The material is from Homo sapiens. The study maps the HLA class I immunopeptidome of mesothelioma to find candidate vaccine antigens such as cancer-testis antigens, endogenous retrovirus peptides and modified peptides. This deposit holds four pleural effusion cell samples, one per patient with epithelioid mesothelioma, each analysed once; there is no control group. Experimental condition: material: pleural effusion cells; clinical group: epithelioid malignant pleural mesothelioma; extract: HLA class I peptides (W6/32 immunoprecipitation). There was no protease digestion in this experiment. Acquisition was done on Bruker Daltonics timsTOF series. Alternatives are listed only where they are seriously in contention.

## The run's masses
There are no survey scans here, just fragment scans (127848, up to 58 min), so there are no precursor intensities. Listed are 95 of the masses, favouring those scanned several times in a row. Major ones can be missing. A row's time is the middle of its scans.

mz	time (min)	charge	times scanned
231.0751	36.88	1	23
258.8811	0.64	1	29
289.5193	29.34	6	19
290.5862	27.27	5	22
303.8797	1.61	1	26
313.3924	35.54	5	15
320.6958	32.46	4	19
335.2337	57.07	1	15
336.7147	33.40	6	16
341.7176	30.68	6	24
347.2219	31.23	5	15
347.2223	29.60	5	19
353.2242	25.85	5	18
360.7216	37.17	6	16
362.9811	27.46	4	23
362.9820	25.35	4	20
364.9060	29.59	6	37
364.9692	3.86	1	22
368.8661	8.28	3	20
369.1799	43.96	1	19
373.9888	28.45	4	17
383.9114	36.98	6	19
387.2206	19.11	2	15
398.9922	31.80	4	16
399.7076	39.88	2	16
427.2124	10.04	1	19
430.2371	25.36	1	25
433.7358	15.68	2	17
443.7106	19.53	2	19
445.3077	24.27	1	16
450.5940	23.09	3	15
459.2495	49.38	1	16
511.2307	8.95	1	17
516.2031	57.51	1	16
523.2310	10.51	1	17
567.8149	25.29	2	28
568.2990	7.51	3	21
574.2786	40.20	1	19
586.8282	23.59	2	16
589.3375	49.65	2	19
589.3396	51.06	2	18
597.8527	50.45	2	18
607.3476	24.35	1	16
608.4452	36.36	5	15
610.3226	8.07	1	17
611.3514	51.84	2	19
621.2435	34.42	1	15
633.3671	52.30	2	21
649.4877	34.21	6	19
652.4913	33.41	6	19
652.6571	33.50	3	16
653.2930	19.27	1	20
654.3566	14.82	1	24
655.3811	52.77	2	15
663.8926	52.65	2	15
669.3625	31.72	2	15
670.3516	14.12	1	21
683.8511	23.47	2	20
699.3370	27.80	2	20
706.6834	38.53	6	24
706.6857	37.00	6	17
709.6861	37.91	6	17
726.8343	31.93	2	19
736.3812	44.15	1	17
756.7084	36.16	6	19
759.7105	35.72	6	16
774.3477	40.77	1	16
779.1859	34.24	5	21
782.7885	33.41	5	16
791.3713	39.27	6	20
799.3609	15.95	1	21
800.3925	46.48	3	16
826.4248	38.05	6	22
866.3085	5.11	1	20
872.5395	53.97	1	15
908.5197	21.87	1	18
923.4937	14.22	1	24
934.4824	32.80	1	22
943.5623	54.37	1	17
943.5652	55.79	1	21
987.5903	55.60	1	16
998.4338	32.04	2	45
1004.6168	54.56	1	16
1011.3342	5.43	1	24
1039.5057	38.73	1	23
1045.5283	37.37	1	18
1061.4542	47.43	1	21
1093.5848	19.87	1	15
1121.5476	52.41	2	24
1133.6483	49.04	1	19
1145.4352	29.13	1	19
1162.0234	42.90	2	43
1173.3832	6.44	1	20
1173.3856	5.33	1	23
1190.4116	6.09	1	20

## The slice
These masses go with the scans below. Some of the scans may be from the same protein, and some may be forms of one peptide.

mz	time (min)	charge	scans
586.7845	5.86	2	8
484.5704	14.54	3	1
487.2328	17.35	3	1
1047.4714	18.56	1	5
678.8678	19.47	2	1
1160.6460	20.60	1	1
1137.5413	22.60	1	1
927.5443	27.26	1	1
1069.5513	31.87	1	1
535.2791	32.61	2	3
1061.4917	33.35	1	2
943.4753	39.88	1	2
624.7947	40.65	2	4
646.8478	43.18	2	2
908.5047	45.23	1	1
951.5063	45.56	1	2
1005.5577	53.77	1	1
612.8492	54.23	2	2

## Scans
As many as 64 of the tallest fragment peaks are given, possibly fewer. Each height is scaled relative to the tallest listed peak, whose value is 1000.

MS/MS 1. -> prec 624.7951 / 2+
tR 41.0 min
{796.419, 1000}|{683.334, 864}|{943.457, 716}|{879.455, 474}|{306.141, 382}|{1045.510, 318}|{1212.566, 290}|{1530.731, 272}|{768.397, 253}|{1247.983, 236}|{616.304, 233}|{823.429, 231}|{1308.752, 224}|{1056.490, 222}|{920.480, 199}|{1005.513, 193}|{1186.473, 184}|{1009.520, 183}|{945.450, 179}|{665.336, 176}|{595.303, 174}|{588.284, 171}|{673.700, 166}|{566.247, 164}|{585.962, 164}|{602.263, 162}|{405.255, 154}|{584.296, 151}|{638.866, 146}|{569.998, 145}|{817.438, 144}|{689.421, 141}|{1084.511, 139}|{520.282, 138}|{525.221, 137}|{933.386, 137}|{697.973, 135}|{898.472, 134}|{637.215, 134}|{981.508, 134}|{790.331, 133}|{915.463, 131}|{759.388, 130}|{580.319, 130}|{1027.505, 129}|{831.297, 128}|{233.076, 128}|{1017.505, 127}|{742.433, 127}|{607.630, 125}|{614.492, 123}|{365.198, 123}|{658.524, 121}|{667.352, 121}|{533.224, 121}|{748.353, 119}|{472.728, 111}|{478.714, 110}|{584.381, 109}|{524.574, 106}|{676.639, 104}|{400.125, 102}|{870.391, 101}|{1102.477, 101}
Top hit: KYIDYLM[Oxidation]TW 0.99
Protein: MOB kinase activator 1A (MOB1A, Q9H8S9) (or a close relative)
Explained peaks:
y2 +TW	306.141
y4 +LM[Oxidation]	566.247
b3 +KYI	405.255
b4 +D	520.282
b5 +Y	683.334
b6 +L	796.419
b7 +M[Oxidation]	943.457
y8-CH4SO	1056.490
y8-H2O	1102.477
b5-H2O	665.336
b7-CH4SO	879.455
b8-NH3	1027.505
a7	915.463
precursor-NH3^2+	616.304

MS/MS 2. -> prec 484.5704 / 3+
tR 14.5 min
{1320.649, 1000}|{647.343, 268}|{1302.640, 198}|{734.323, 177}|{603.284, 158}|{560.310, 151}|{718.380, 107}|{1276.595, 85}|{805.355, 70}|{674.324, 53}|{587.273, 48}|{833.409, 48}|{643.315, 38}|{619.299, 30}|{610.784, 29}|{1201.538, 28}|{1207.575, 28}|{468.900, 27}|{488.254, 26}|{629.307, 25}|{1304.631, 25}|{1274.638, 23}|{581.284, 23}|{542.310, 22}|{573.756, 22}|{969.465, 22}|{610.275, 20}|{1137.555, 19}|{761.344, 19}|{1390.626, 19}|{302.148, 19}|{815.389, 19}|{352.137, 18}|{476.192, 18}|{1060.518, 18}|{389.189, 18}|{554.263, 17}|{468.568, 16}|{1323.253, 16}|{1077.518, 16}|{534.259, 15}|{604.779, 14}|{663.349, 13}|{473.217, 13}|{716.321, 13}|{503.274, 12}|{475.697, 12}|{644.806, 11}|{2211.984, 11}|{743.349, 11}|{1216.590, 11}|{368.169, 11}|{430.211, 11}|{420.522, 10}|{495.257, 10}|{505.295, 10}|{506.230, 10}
Top hit: MPRYADASGRNTL 0.99
Protein: Myotubularin-related protein 5 (SBF1, O95248)
Explained peaks:
y5	560.310
y6 +S	647.343
y7 +A	718.380
y8 +D	833.409
y10^2+ +YA	534.259
b5	619.299
b6 +D	734.323
b7 +A	805.355
b11^2+	610.275
y5-H2O	542.310
y8-H2O	815.389
b3-NH3	368.169
b6-H2O	716.321
b11-H2O	1201.538
internal-PRYA	488.254
internal-RYAD	506.230
internal-PRYAD	603.284
internal-PRYADA	674.324
b11^2+ isotope	610.784

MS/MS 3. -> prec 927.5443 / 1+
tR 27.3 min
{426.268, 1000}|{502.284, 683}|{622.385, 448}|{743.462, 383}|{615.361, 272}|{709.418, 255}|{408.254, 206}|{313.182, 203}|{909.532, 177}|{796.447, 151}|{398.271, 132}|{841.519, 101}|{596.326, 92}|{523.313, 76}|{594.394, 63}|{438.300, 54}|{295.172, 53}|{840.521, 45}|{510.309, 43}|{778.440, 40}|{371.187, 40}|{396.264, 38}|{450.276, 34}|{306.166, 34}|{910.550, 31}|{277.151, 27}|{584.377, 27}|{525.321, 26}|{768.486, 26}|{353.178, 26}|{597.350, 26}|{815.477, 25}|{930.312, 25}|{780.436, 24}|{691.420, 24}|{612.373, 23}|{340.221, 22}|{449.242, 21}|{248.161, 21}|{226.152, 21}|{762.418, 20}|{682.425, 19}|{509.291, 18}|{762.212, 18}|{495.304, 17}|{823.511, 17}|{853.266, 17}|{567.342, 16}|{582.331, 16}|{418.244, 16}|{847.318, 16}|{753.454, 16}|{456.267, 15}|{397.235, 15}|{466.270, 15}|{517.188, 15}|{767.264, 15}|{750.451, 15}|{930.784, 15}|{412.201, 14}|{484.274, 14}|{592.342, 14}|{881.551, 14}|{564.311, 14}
Top hit: SPKLPVSSL 0.99
Protein: AT-rich interactive domain-containing protein 3A (ARID3A, Q99856)
Explained peaks:
y3 +SSL	306.166
y5 +PV	502.284
y6 +L	615.361
y7 +K	743.462
y8 +P	840.521
b3 +SPK	313.182
b4 +L	426.268
b5 +P	523.313
b6 +V	622.385
b7 +S	709.418
b8 +S	796.447
y5-H2O	484.274
y6-H2O	597.350
b4-H2O	408.254
b7-H2O	691.420
b8-H2O	778.440
a4	398.271
a6	594.394
precursor-H2O	909.532
internal-PK	226.152
internal-PVSS	371.187
internal-LPVS	397.235
internal-KLPV	438.300
precursor-H2O isotope	910.550

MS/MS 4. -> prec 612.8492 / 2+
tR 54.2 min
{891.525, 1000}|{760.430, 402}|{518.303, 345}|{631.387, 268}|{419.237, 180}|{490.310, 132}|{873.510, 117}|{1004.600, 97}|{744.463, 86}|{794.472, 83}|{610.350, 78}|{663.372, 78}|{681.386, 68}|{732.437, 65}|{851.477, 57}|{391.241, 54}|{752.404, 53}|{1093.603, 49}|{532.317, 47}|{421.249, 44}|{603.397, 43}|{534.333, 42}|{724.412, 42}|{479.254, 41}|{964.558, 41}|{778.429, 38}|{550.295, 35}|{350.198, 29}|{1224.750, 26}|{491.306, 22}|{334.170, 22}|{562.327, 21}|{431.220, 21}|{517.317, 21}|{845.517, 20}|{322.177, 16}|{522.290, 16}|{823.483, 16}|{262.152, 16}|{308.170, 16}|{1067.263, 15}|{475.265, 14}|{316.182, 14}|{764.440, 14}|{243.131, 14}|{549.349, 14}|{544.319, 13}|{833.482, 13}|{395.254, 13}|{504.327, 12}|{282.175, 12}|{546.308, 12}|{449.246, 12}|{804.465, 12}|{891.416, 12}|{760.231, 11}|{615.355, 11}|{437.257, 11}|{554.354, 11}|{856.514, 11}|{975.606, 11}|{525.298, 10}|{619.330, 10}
Top hit: GYLPLAHVLEL 0.99
Protein: Long-chain-fatty-acid--CoA ligase 4 (ACSL4, O60488) (or a close relative)
Explained peaks:
y5	610.350
y6 +A	681.386
y7 +L	794.472
y8 +P	891.525
y9 +L	1004.600
b3 +GYL	334.170
b4 +P	431.220
b5 +L	544.319
b6 +A	615.355
b7 +H	752.404
b8 +V	851.477
b9 +L	964.558
b10 +E	1093.603
y2-H2O	243.131
y6-H2O	663.372
y8-H2O	873.510
y8-H2O^2+	437.257
b8-H2O	833.482
a7	724.412
a8	823.483
internal-PLA	282.175
internal-AHV	308.170
internal-PLAH	419.237
internal-LAHV	421.249
internal-HVLE	479.254
internal-PLAHV	518.303
internal-PLAHVL	631.387

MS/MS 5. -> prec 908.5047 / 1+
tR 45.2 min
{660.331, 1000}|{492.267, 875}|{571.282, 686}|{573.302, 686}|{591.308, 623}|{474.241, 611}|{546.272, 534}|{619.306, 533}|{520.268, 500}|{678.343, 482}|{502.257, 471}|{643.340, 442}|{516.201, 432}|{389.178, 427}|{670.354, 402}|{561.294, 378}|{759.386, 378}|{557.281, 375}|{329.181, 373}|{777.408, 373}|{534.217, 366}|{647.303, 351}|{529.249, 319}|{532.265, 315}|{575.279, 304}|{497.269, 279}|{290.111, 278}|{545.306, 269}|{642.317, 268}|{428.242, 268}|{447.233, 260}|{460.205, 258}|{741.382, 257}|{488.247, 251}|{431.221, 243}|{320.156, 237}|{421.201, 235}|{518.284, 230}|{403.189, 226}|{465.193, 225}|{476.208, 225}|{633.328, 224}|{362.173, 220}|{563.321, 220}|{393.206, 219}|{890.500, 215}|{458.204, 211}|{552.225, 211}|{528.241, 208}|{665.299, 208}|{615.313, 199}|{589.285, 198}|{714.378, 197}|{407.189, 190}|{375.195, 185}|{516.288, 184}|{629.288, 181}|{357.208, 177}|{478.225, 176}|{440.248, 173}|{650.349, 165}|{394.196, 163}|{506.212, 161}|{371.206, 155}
Top hit: VYGSLASVL 0.99
Protein: Hydroxymethylglutaryl-CoA synthase, cytoplasmic (HMGCS1, Q01581)
Explained peaks:
b3 +VYG	320.156
b4 +S	407.189
b5 +L	520.268
b6 +A	591.308
b7 +S	678.343
b8 +V	777.408
b4-H2O	389.178
b5-H2O	502.257
b6-H2O	573.302
b7-H2O	660.331
b8-H2O	759.386
a6	563.321
a7	650.349
precursor-H2O	890.500
internal-GSLA	329.181
internal-YGSL	421.201

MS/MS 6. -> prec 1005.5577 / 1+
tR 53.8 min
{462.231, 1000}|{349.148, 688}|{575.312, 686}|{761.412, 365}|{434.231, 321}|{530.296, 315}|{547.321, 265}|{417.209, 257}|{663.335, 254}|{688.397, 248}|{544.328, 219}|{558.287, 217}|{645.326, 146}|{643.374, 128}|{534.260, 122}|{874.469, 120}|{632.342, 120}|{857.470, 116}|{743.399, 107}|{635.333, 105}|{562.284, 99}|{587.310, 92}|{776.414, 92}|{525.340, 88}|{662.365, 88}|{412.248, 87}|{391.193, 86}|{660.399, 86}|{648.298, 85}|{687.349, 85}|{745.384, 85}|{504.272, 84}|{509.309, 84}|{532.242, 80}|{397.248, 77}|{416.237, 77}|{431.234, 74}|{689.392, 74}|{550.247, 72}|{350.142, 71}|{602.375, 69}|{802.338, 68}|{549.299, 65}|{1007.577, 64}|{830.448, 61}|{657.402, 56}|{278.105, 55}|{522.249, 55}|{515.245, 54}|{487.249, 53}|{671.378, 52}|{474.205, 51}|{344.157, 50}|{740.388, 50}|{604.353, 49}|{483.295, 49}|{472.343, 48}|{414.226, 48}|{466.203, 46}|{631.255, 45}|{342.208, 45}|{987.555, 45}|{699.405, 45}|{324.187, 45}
Top hit: AYNILIGEL 0.98
Protein: Gametogenetin-binding protein 2 (GGNBP2, Q9H3C7)
Explained peaks:
y5	544.328
y6 +I	657.402
b3 +AYN	349.148
b4 +I	462.231
b5 +L	575.312
b6 +I	688.397
b8 +GE	874.469
b5-NH3	558.287
b6-NH3	671.378
a4	434.231
a5	547.321
a6	660.399
precursor-H2O	987.555
internal-YNI	391.193
internal-YNIL	504.272
b6 isotope	689.392

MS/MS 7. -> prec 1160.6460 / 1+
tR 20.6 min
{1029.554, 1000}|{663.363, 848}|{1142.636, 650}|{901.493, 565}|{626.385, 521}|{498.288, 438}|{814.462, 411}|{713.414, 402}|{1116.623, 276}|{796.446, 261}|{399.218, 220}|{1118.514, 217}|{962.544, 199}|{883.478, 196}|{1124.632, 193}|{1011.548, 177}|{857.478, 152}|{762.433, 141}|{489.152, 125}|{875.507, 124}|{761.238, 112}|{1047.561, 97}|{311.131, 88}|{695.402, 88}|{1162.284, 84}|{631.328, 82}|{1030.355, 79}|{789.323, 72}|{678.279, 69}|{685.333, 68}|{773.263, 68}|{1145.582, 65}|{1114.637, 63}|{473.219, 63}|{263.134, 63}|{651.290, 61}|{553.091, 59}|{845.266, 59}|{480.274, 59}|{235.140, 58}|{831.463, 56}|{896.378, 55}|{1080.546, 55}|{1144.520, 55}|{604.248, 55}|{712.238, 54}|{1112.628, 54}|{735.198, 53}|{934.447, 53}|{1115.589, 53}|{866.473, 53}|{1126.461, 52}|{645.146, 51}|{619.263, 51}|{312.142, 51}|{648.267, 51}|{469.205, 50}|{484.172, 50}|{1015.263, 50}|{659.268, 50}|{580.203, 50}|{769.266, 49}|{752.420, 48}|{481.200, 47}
Top hit: TPSLVKSTSQL 0.99
Protein: ATP synthase F(0) complex subunit C2, mitochondrial (ATP5MC2, Q06055)
Explained peaks:
y6	663.363
y7 +V	762.433
y8 +L	875.507
y9 +S	962.544
b4	399.218
b5 +V	498.288
b6 +K	626.385
b7 +S	713.414
b8 +T	814.462
b9 +S	901.493
b10 +Q	1029.554
b5-H2O	480.274
b7-H2O	695.402
b8-H2O	796.446
b9-H2O	883.478
b10-H2O	1011.548
precursor-H2O	1142.636

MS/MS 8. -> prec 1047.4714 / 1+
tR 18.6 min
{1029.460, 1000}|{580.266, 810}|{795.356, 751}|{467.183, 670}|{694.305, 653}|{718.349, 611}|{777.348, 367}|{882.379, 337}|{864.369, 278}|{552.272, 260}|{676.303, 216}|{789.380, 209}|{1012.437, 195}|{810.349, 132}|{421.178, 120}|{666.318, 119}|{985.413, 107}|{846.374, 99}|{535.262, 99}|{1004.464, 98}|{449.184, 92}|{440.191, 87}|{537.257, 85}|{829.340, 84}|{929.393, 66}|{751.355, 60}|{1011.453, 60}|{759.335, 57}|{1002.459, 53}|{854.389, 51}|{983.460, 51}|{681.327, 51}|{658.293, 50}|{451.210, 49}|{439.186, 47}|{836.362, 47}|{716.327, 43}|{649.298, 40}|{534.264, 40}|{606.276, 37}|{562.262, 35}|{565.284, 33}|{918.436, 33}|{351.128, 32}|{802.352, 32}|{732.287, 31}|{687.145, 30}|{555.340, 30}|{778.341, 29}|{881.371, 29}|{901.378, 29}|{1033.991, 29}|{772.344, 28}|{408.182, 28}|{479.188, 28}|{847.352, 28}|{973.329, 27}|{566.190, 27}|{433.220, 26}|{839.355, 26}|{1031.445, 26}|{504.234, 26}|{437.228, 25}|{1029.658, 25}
Top hit: EEAHLNTSF 0.99
Protein: MOB kinase activator 1A (MOB1A, Q9H8S9) (or a close relative)
Explained peaks:
y6	718.349
y7 +A	789.380
y8 +E	918.436
b4	467.183
b5 +L	580.266
b6 +N	694.305
b7 +T	795.356
b8 +S	882.379
y7-NH3	772.344
y8-NH3	901.378
b5-H2O	562.262
b6-H2O	676.303
b7-H2O	777.348
b7-NH3	778.341
b8-H2O	864.369
a4	439.186
a5	552.272
a6	666.318
a8	854.389
precursor-H2O	1029.460

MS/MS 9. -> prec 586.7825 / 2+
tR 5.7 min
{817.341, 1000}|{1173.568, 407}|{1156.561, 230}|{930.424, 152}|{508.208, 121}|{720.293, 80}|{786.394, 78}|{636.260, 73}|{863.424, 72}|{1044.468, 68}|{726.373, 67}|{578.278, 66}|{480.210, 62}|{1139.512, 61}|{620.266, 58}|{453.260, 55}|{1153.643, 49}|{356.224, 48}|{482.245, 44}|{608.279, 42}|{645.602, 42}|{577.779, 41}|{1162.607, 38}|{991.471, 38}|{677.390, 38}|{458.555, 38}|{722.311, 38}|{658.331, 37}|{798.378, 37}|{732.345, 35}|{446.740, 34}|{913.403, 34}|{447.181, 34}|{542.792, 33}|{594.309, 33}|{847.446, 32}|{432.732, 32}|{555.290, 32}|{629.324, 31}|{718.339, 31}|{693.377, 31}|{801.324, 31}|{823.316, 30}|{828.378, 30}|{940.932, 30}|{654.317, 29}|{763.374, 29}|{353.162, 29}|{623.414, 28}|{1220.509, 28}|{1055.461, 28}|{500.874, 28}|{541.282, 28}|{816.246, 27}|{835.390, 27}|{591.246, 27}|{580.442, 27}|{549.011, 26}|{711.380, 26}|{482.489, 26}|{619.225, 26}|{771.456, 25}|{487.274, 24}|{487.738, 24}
Top hit: KNIPEGSHQY 0.99
Protein: MOB kinase activator 1A (MOB1A, Q9H8S9) (or a close relative)
Explained peaks:
y5	591.246
y6 +E	720.293
y7 +P	817.341
y8 +I	930.424
y9 +N	1044.468
b3 +KNI	356.224
b7	726.373
b8 +H	863.424
b9 +Q	991.471
y8-NH3	913.403
b9-NH3^2+	487.738
precursor-H2O^2+	577.779
precursor-NH3^2+	578.278
internal-PEGSH	508.208
internal-PEGSHQ	636.260

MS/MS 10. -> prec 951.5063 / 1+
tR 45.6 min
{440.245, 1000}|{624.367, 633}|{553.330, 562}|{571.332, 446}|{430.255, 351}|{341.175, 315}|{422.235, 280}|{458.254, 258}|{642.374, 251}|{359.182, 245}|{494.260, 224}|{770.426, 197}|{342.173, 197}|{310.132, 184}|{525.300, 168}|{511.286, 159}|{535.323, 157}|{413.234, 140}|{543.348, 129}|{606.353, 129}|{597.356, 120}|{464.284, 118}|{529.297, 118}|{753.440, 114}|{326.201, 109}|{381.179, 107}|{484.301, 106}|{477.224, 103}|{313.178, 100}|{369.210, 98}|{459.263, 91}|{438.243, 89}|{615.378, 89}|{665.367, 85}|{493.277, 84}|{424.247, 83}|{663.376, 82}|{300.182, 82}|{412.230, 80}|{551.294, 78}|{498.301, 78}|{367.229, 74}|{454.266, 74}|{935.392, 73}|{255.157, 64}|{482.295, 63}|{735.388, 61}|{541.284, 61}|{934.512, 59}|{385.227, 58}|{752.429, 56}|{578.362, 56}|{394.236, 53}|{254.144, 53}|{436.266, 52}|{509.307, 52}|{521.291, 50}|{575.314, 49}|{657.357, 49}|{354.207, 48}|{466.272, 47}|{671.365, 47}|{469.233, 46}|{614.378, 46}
Top hit: SLASVLAQY 0.99
Protein: Hydroxymethylglutaryl-CoA synthase, cytoplasmic (HMGCS1, Q01581)
Explained peaks:
y2 +QY	310.132
y3 +A	381.179
y4 +L	494.260
b4	359.182
b5 +V	458.254
b6 +L	571.332
b7 +A	642.374
b8 +Q	770.426
y4-NH3	477.224
b4-H2O	341.175
b5-H2O	440.245
b6-H2O	553.330
b7-H2O	624.367
b8-H2O	752.429
a5	430.255
a6	543.348
a7	614.378
internal-SVL	300.182
internal-LAQ	313.178
b5 isotope	459.263

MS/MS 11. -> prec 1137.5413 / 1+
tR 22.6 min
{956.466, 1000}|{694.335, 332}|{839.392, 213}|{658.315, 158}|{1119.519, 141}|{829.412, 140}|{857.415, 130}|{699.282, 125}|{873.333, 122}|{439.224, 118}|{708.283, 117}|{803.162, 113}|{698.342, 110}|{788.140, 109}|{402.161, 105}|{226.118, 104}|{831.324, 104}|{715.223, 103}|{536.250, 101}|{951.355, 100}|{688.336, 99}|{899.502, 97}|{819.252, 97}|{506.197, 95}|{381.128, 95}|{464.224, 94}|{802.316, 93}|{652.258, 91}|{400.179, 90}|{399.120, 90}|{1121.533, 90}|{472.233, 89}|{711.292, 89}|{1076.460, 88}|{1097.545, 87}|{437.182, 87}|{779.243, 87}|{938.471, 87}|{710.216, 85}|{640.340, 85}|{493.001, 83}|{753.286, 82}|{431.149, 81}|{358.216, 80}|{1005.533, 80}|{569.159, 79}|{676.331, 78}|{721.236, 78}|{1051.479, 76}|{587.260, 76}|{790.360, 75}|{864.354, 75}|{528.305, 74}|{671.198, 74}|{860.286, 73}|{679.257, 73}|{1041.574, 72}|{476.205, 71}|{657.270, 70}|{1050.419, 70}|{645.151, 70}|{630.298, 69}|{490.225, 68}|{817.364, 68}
Top hit: KESYSVYVY 0.98
Protein: Histone H2B type 1-D (H2BC5, P58876) (or a close relative)
Explained peaks:
y5	630.298
b6	694.335
b7 +Y	857.415
b8 +V	956.466
b4-H2O	490.225
b6-H2O	676.331
b7-H2O	839.392
b8-H2O	938.471
a7	829.412
precursor-H2O	1119.519

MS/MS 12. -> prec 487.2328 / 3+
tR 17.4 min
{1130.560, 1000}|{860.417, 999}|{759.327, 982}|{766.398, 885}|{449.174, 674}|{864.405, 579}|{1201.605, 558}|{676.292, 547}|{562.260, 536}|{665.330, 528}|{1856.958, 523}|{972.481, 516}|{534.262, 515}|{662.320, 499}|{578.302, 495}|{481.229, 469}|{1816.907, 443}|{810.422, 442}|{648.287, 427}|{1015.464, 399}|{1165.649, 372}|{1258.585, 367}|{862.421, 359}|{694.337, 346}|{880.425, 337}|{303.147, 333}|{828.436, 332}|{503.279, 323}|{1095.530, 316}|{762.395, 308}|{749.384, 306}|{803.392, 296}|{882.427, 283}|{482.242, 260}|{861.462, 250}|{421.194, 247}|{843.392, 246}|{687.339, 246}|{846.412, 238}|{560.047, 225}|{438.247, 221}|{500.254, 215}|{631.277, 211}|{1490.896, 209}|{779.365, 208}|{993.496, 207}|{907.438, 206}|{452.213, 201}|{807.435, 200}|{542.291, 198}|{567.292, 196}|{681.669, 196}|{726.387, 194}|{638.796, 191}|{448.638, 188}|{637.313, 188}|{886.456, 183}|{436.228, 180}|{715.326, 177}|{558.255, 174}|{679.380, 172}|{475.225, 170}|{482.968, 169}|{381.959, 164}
Top hit: EEAHLNTSFKHF 0.99
Protein: MOB kinase activator 1A (MOB1A, Q9H8S9) (or a close relative)
Explained peaks:
y2 +HF	303.147
y4 +FK	578.302
y5 +S	665.330
y6 +T	766.398
y7 +N	880.425
y8 +L	993.496
y9 +H	1130.560
y10 +A	1201.605
b6	694.337
b8 +TS	882.427
y5-NH3	648.287
y6-NH3	749.384
y7-H2O	862.421
b4-H2O	449.174
b5-H2O	562.260
b6-H2O	676.292
b8-H2O	864.405
b11-H2O^2+	638.796
precursor-H2O^3+	481.229
internal-AHLN	436.228
internal-SFKH	500.254
Another precursor seems to contribute: IPRGPASQF/2 at m/z 486.76, with y4 452.213, b7 679.380, y7 762.395, b8 807.435

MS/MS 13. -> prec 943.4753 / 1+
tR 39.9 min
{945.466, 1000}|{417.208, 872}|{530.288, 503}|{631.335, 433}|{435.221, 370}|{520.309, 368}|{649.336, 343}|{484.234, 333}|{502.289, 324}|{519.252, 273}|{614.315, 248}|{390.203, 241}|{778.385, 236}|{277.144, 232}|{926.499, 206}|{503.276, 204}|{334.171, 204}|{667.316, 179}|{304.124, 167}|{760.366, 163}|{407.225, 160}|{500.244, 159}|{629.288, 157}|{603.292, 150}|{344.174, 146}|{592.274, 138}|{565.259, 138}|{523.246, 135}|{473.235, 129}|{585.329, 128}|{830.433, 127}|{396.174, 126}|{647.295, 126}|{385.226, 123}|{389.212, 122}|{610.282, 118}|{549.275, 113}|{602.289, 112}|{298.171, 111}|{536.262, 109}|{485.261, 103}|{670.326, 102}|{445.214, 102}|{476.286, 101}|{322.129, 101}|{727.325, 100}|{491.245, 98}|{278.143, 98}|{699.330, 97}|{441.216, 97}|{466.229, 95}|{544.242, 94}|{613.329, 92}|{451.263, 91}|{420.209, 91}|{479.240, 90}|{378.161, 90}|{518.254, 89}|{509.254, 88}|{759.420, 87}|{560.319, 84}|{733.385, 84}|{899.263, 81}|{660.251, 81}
Top hit: LYGTITEF 0.98
Protein: MOB kinase activator 1A (MOB1A, Q9H8S9)
Explained peaks:
y3 +TEF	396.174
y4 +I	509.254
y5 +T	610.282
y6 +G	667.316
b2 +LY	277.144
b3 +G	334.171
b4 +T	435.221
b6 +IT	649.336
b7 +E	778.385
y3-H2O	378.161
y4-H2O	491.245
y5-H2O	592.274
b4-H2O	417.208
b5-H2O	530.288
b6-H2O	631.335
b7-H2O	760.366
a4	407.225
internal-YGT-H2O	304.124
internal-YGT	322.129
internal-ITE	344.174
b2 isotope	278.143

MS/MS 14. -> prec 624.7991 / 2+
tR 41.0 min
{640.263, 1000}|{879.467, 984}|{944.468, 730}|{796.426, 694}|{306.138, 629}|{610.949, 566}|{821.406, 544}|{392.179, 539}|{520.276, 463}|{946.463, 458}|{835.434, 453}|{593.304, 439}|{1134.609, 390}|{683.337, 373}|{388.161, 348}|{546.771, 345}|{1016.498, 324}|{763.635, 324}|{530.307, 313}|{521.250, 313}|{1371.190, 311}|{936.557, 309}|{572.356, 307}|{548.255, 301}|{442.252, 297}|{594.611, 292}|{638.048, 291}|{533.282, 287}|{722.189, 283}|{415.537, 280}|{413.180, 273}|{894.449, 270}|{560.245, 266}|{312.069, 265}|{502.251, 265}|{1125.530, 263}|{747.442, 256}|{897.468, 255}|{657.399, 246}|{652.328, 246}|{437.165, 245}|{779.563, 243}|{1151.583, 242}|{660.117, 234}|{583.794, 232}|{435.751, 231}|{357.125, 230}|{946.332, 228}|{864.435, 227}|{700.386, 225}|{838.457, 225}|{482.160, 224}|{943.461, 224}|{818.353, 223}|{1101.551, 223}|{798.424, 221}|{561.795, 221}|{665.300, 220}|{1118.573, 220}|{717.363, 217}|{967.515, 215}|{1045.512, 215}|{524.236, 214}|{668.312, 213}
Same precursor as scan 1 and at about the same time. The peaks in common include that scan's b4, b5, b6, b7 and y2.
Top hit: KYIDYLM[Oxidation]TW 0.90
Protein: MOB kinase activator 1A (MOB1A, Q9H8S9) (or a close relative)
Explained peaks:
y2 +TW	306.138
b4	520.276
b5 +Y	683.337
b6 +L	796.426
b7 +M[Oxidation]	943.461
y4-H2O	548.255
b7-CH4SO	879.467

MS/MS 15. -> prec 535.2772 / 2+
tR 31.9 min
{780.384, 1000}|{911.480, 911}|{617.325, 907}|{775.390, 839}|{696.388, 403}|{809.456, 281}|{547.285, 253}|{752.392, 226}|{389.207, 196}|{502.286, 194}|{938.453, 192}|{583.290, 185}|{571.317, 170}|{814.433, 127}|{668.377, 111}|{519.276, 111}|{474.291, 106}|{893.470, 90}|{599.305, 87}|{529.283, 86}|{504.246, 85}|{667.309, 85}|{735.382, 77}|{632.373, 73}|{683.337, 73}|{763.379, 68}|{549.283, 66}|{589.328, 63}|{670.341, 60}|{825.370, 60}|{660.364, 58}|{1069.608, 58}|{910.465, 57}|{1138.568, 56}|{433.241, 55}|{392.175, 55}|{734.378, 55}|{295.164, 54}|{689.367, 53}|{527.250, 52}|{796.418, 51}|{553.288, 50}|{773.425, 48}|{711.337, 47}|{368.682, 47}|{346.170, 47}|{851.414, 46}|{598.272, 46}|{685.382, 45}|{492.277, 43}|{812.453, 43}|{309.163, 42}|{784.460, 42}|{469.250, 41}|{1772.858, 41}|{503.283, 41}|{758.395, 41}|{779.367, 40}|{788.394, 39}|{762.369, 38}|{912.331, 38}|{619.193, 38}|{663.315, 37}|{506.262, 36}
Top hit: SAPKYIDYL 0.99
Protein: MOB kinase activator 1A (MOB1A, Q9H8S9) (or a close relative)
Explained peaks:
y2 +YL	295.164
y6	814.433
y7 +P	911.480
b5	547.285
b6 +I	660.364
b7 +D	775.390
b8 +Y	938.453
y3-H2O	392.175
y6-H2O	796.418
y7-H2O	893.470
b5-H2O	529.283
a6	632.373
a8	910.465
internal-PKYID	617.325
internal-PKYIDY	780.384

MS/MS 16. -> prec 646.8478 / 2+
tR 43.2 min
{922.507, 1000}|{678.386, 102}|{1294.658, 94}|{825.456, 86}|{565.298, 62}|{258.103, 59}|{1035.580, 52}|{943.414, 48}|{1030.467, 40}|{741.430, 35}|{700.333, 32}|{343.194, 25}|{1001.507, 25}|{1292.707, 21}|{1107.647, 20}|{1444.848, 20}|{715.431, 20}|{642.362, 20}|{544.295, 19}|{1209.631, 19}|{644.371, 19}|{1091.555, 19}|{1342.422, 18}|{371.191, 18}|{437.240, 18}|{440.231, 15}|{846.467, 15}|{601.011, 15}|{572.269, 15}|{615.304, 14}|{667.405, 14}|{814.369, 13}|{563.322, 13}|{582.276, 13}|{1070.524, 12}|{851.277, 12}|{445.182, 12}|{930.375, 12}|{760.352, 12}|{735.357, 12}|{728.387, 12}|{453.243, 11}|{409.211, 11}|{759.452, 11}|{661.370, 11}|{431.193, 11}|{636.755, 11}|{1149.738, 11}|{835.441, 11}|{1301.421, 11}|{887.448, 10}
Top hit: GEALPFIQRVY 0.99
Protein: Ceramide-1-phosphate transfer protein (CPTP, Q5TA50)
Explained peaks:
y3 +RVY	437.240
y4 +Q	565.298
y5 +I	678.386
y6 +F	825.456
y7 +P	922.507
y8 +L	1035.580
b3 +GEA	258.103
b4 +L	371.191
b6 +PF	615.304
b7 +I	728.387
y5-NH3	661.370
y7-NH3^2+	453.243
a4	343.194
internal-PFIQR	642.362
internal-PFIQRV	741.430

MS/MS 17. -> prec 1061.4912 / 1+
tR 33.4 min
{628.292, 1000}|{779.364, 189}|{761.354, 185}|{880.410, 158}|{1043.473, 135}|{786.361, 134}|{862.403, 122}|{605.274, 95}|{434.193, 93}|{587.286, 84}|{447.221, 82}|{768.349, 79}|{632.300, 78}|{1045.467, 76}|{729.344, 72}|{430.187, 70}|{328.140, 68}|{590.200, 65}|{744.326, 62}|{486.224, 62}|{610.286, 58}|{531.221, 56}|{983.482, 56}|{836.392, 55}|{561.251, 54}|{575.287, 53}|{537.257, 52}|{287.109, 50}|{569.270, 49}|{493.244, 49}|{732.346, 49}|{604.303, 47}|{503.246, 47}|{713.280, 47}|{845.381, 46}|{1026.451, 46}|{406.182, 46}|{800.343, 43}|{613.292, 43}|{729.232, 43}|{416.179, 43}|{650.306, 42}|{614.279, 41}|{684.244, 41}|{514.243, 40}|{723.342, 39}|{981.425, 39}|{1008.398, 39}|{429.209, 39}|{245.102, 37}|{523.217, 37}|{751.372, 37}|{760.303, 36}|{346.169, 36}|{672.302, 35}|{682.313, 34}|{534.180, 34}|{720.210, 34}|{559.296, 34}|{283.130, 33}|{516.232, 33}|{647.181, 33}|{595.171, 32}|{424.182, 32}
Top hit: FQGTPTFTY 0.99
Protein: Syntaxin-binding protein 2 (STXBP2, Q15833)
Explained peaks:
y2 +TY	283.130
y3 +F	430.187
y5 +PT	628.292
y6 +T	729.344
y7 +G	786.361
b4	434.193
b6 +PT	632.300
b7 +F	779.364
b8 +T	880.410
y5-H2O	610.286
y7-H2O	768.349
b6-H2O	614.279
b7-H2O	761.354
b8-H2O	862.403
a6	604.303
a7	751.372
precursor-H2O	1043.473
internal-PTF	346.169
internal-TPTF	447.221

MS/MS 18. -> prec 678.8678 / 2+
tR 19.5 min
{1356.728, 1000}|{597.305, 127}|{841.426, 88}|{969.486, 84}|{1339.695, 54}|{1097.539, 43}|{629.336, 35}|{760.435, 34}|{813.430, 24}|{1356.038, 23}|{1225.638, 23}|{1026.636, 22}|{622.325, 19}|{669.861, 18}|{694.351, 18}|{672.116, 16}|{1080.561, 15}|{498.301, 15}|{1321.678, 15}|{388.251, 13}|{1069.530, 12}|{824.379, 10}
Top hit: SPRAANPFQQKL 0.99
Protein: Protein tweety homolog 3 (TTYH3, Q9C0H2)
Explained peaks:
y3 +QKL	388.251
y6 +PFQ	760.435
b6	597.305
b7 +P	694.351
b8 +F	841.426
b9 +Q	969.486
b10 +Q	1097.539
b11 +K	1225.638
y4-H2O	498.301
a8	813.430
precursor-H2O^2+	669.861
precursor	1356.728
internal-PFQQK	629.336

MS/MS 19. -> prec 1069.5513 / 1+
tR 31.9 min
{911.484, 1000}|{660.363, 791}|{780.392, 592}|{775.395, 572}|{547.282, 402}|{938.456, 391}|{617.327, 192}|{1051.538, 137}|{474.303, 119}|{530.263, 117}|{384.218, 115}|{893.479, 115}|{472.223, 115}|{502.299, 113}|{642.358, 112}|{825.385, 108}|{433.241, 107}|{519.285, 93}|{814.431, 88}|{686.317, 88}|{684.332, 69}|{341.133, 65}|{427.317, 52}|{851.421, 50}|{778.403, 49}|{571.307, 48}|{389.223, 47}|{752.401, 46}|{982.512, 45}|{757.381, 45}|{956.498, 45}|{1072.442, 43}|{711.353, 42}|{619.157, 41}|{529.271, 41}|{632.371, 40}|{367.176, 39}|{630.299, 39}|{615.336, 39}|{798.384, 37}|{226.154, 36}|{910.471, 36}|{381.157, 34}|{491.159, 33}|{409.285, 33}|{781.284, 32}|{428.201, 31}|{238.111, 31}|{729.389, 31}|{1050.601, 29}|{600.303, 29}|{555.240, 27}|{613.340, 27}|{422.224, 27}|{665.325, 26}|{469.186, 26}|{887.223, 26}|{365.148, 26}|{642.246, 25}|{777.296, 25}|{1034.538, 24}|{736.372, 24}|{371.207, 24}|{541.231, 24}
The same neutral mass as scan 15, in a different charge state and at about the same time. Recurring here: that scan's b5, b6, b7, b8, y6 and y7.
Top hit: SAPKYIDYL 0.99
Protein: MOB kinase activator 1A (MOB1A, Q9H8S9) (or a close relative)
Explained peaks:
y5	686.317
y6 +K	814.431
y7 +P	911.484
y8 +A	982.512
b4	384.218
b5 +Y	547.282
b6 +I	660.363
b7 +D	775.395
b8 +Y	938.456
y7-H2O	893.479
b5-H2O	529.271
b5-NH3	530.263
b6-H2O	642.358
b7-H2O	757.381
a5	519.285
a6	632.371
precursor-H2O	1051.538
internal-PK	226.154
internal-PKYI	502.299
internal-YIDY	555.240
internal-PKYID	617.327
internal-PKYIDY	780.392

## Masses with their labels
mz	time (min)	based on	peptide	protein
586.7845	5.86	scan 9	KNIPEGSHQY	MOB1A (or a close relative)
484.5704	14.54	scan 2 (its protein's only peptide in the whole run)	MPRYADASGRNTL	SBF1 (rests on one peptide)
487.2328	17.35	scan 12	EEAHLNTSFKHF	MOB1A (or a close relative)
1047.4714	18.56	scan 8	EEAHLNTSF	MOB1A (or a close relative)
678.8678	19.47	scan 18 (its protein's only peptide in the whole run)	SPRAANPFQQKL	TTYH3 (rests on one peptide)
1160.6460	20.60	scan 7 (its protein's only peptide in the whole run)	TPSLVKSTSQL	ATP5MC2 (rests on one peptide)
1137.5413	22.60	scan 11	KESYSVYVY	H2BC5 (or a close relative)
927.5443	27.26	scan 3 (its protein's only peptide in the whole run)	SPKLPVSSL	ARID3A (rests on one peptide)
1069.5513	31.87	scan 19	SAPKYIDYL	MOB1A (or a close relative)
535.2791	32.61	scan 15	SAPKYIDYL	MOB1A (or a close relative)
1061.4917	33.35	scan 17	FQGTPTFTY	STXBP2
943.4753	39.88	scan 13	LYGTITEF	MOB1A
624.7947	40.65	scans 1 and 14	KYIDYLM[Oxidation]TW	MOB1A (or a close relative)
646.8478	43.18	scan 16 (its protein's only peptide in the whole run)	GEALPFIQRVY	CPTP (rests on one peptide)
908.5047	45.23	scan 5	VYGSLASVL	HMGCS1
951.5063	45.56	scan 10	SLASVLAQY	HMGCS1
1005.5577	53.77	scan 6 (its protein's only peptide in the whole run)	AYNILIGEL	GGNBP2 (rests on one peptide)
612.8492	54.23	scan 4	GYLPLAHVLEL	ACSL4 (or a close relative)

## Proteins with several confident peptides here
- Scans 1, 8, 9, 12, 13, 14, 15 and 19: 6 peptides of MOB kinase activator 1A (MOB1A, Q9H8S9). These scans cover residues 17-26, 71-78, 110-121 and 175-186 of its 216 residues. 5 of the peptides could also come from a close relative.
- Scans 5 and 10: 2 peptides of Hydroxymethylglutaryl-CoA synthase, cytoplasmic (HMGCS1, Q01581). These scans cover residues 349-360 of its 520 residues.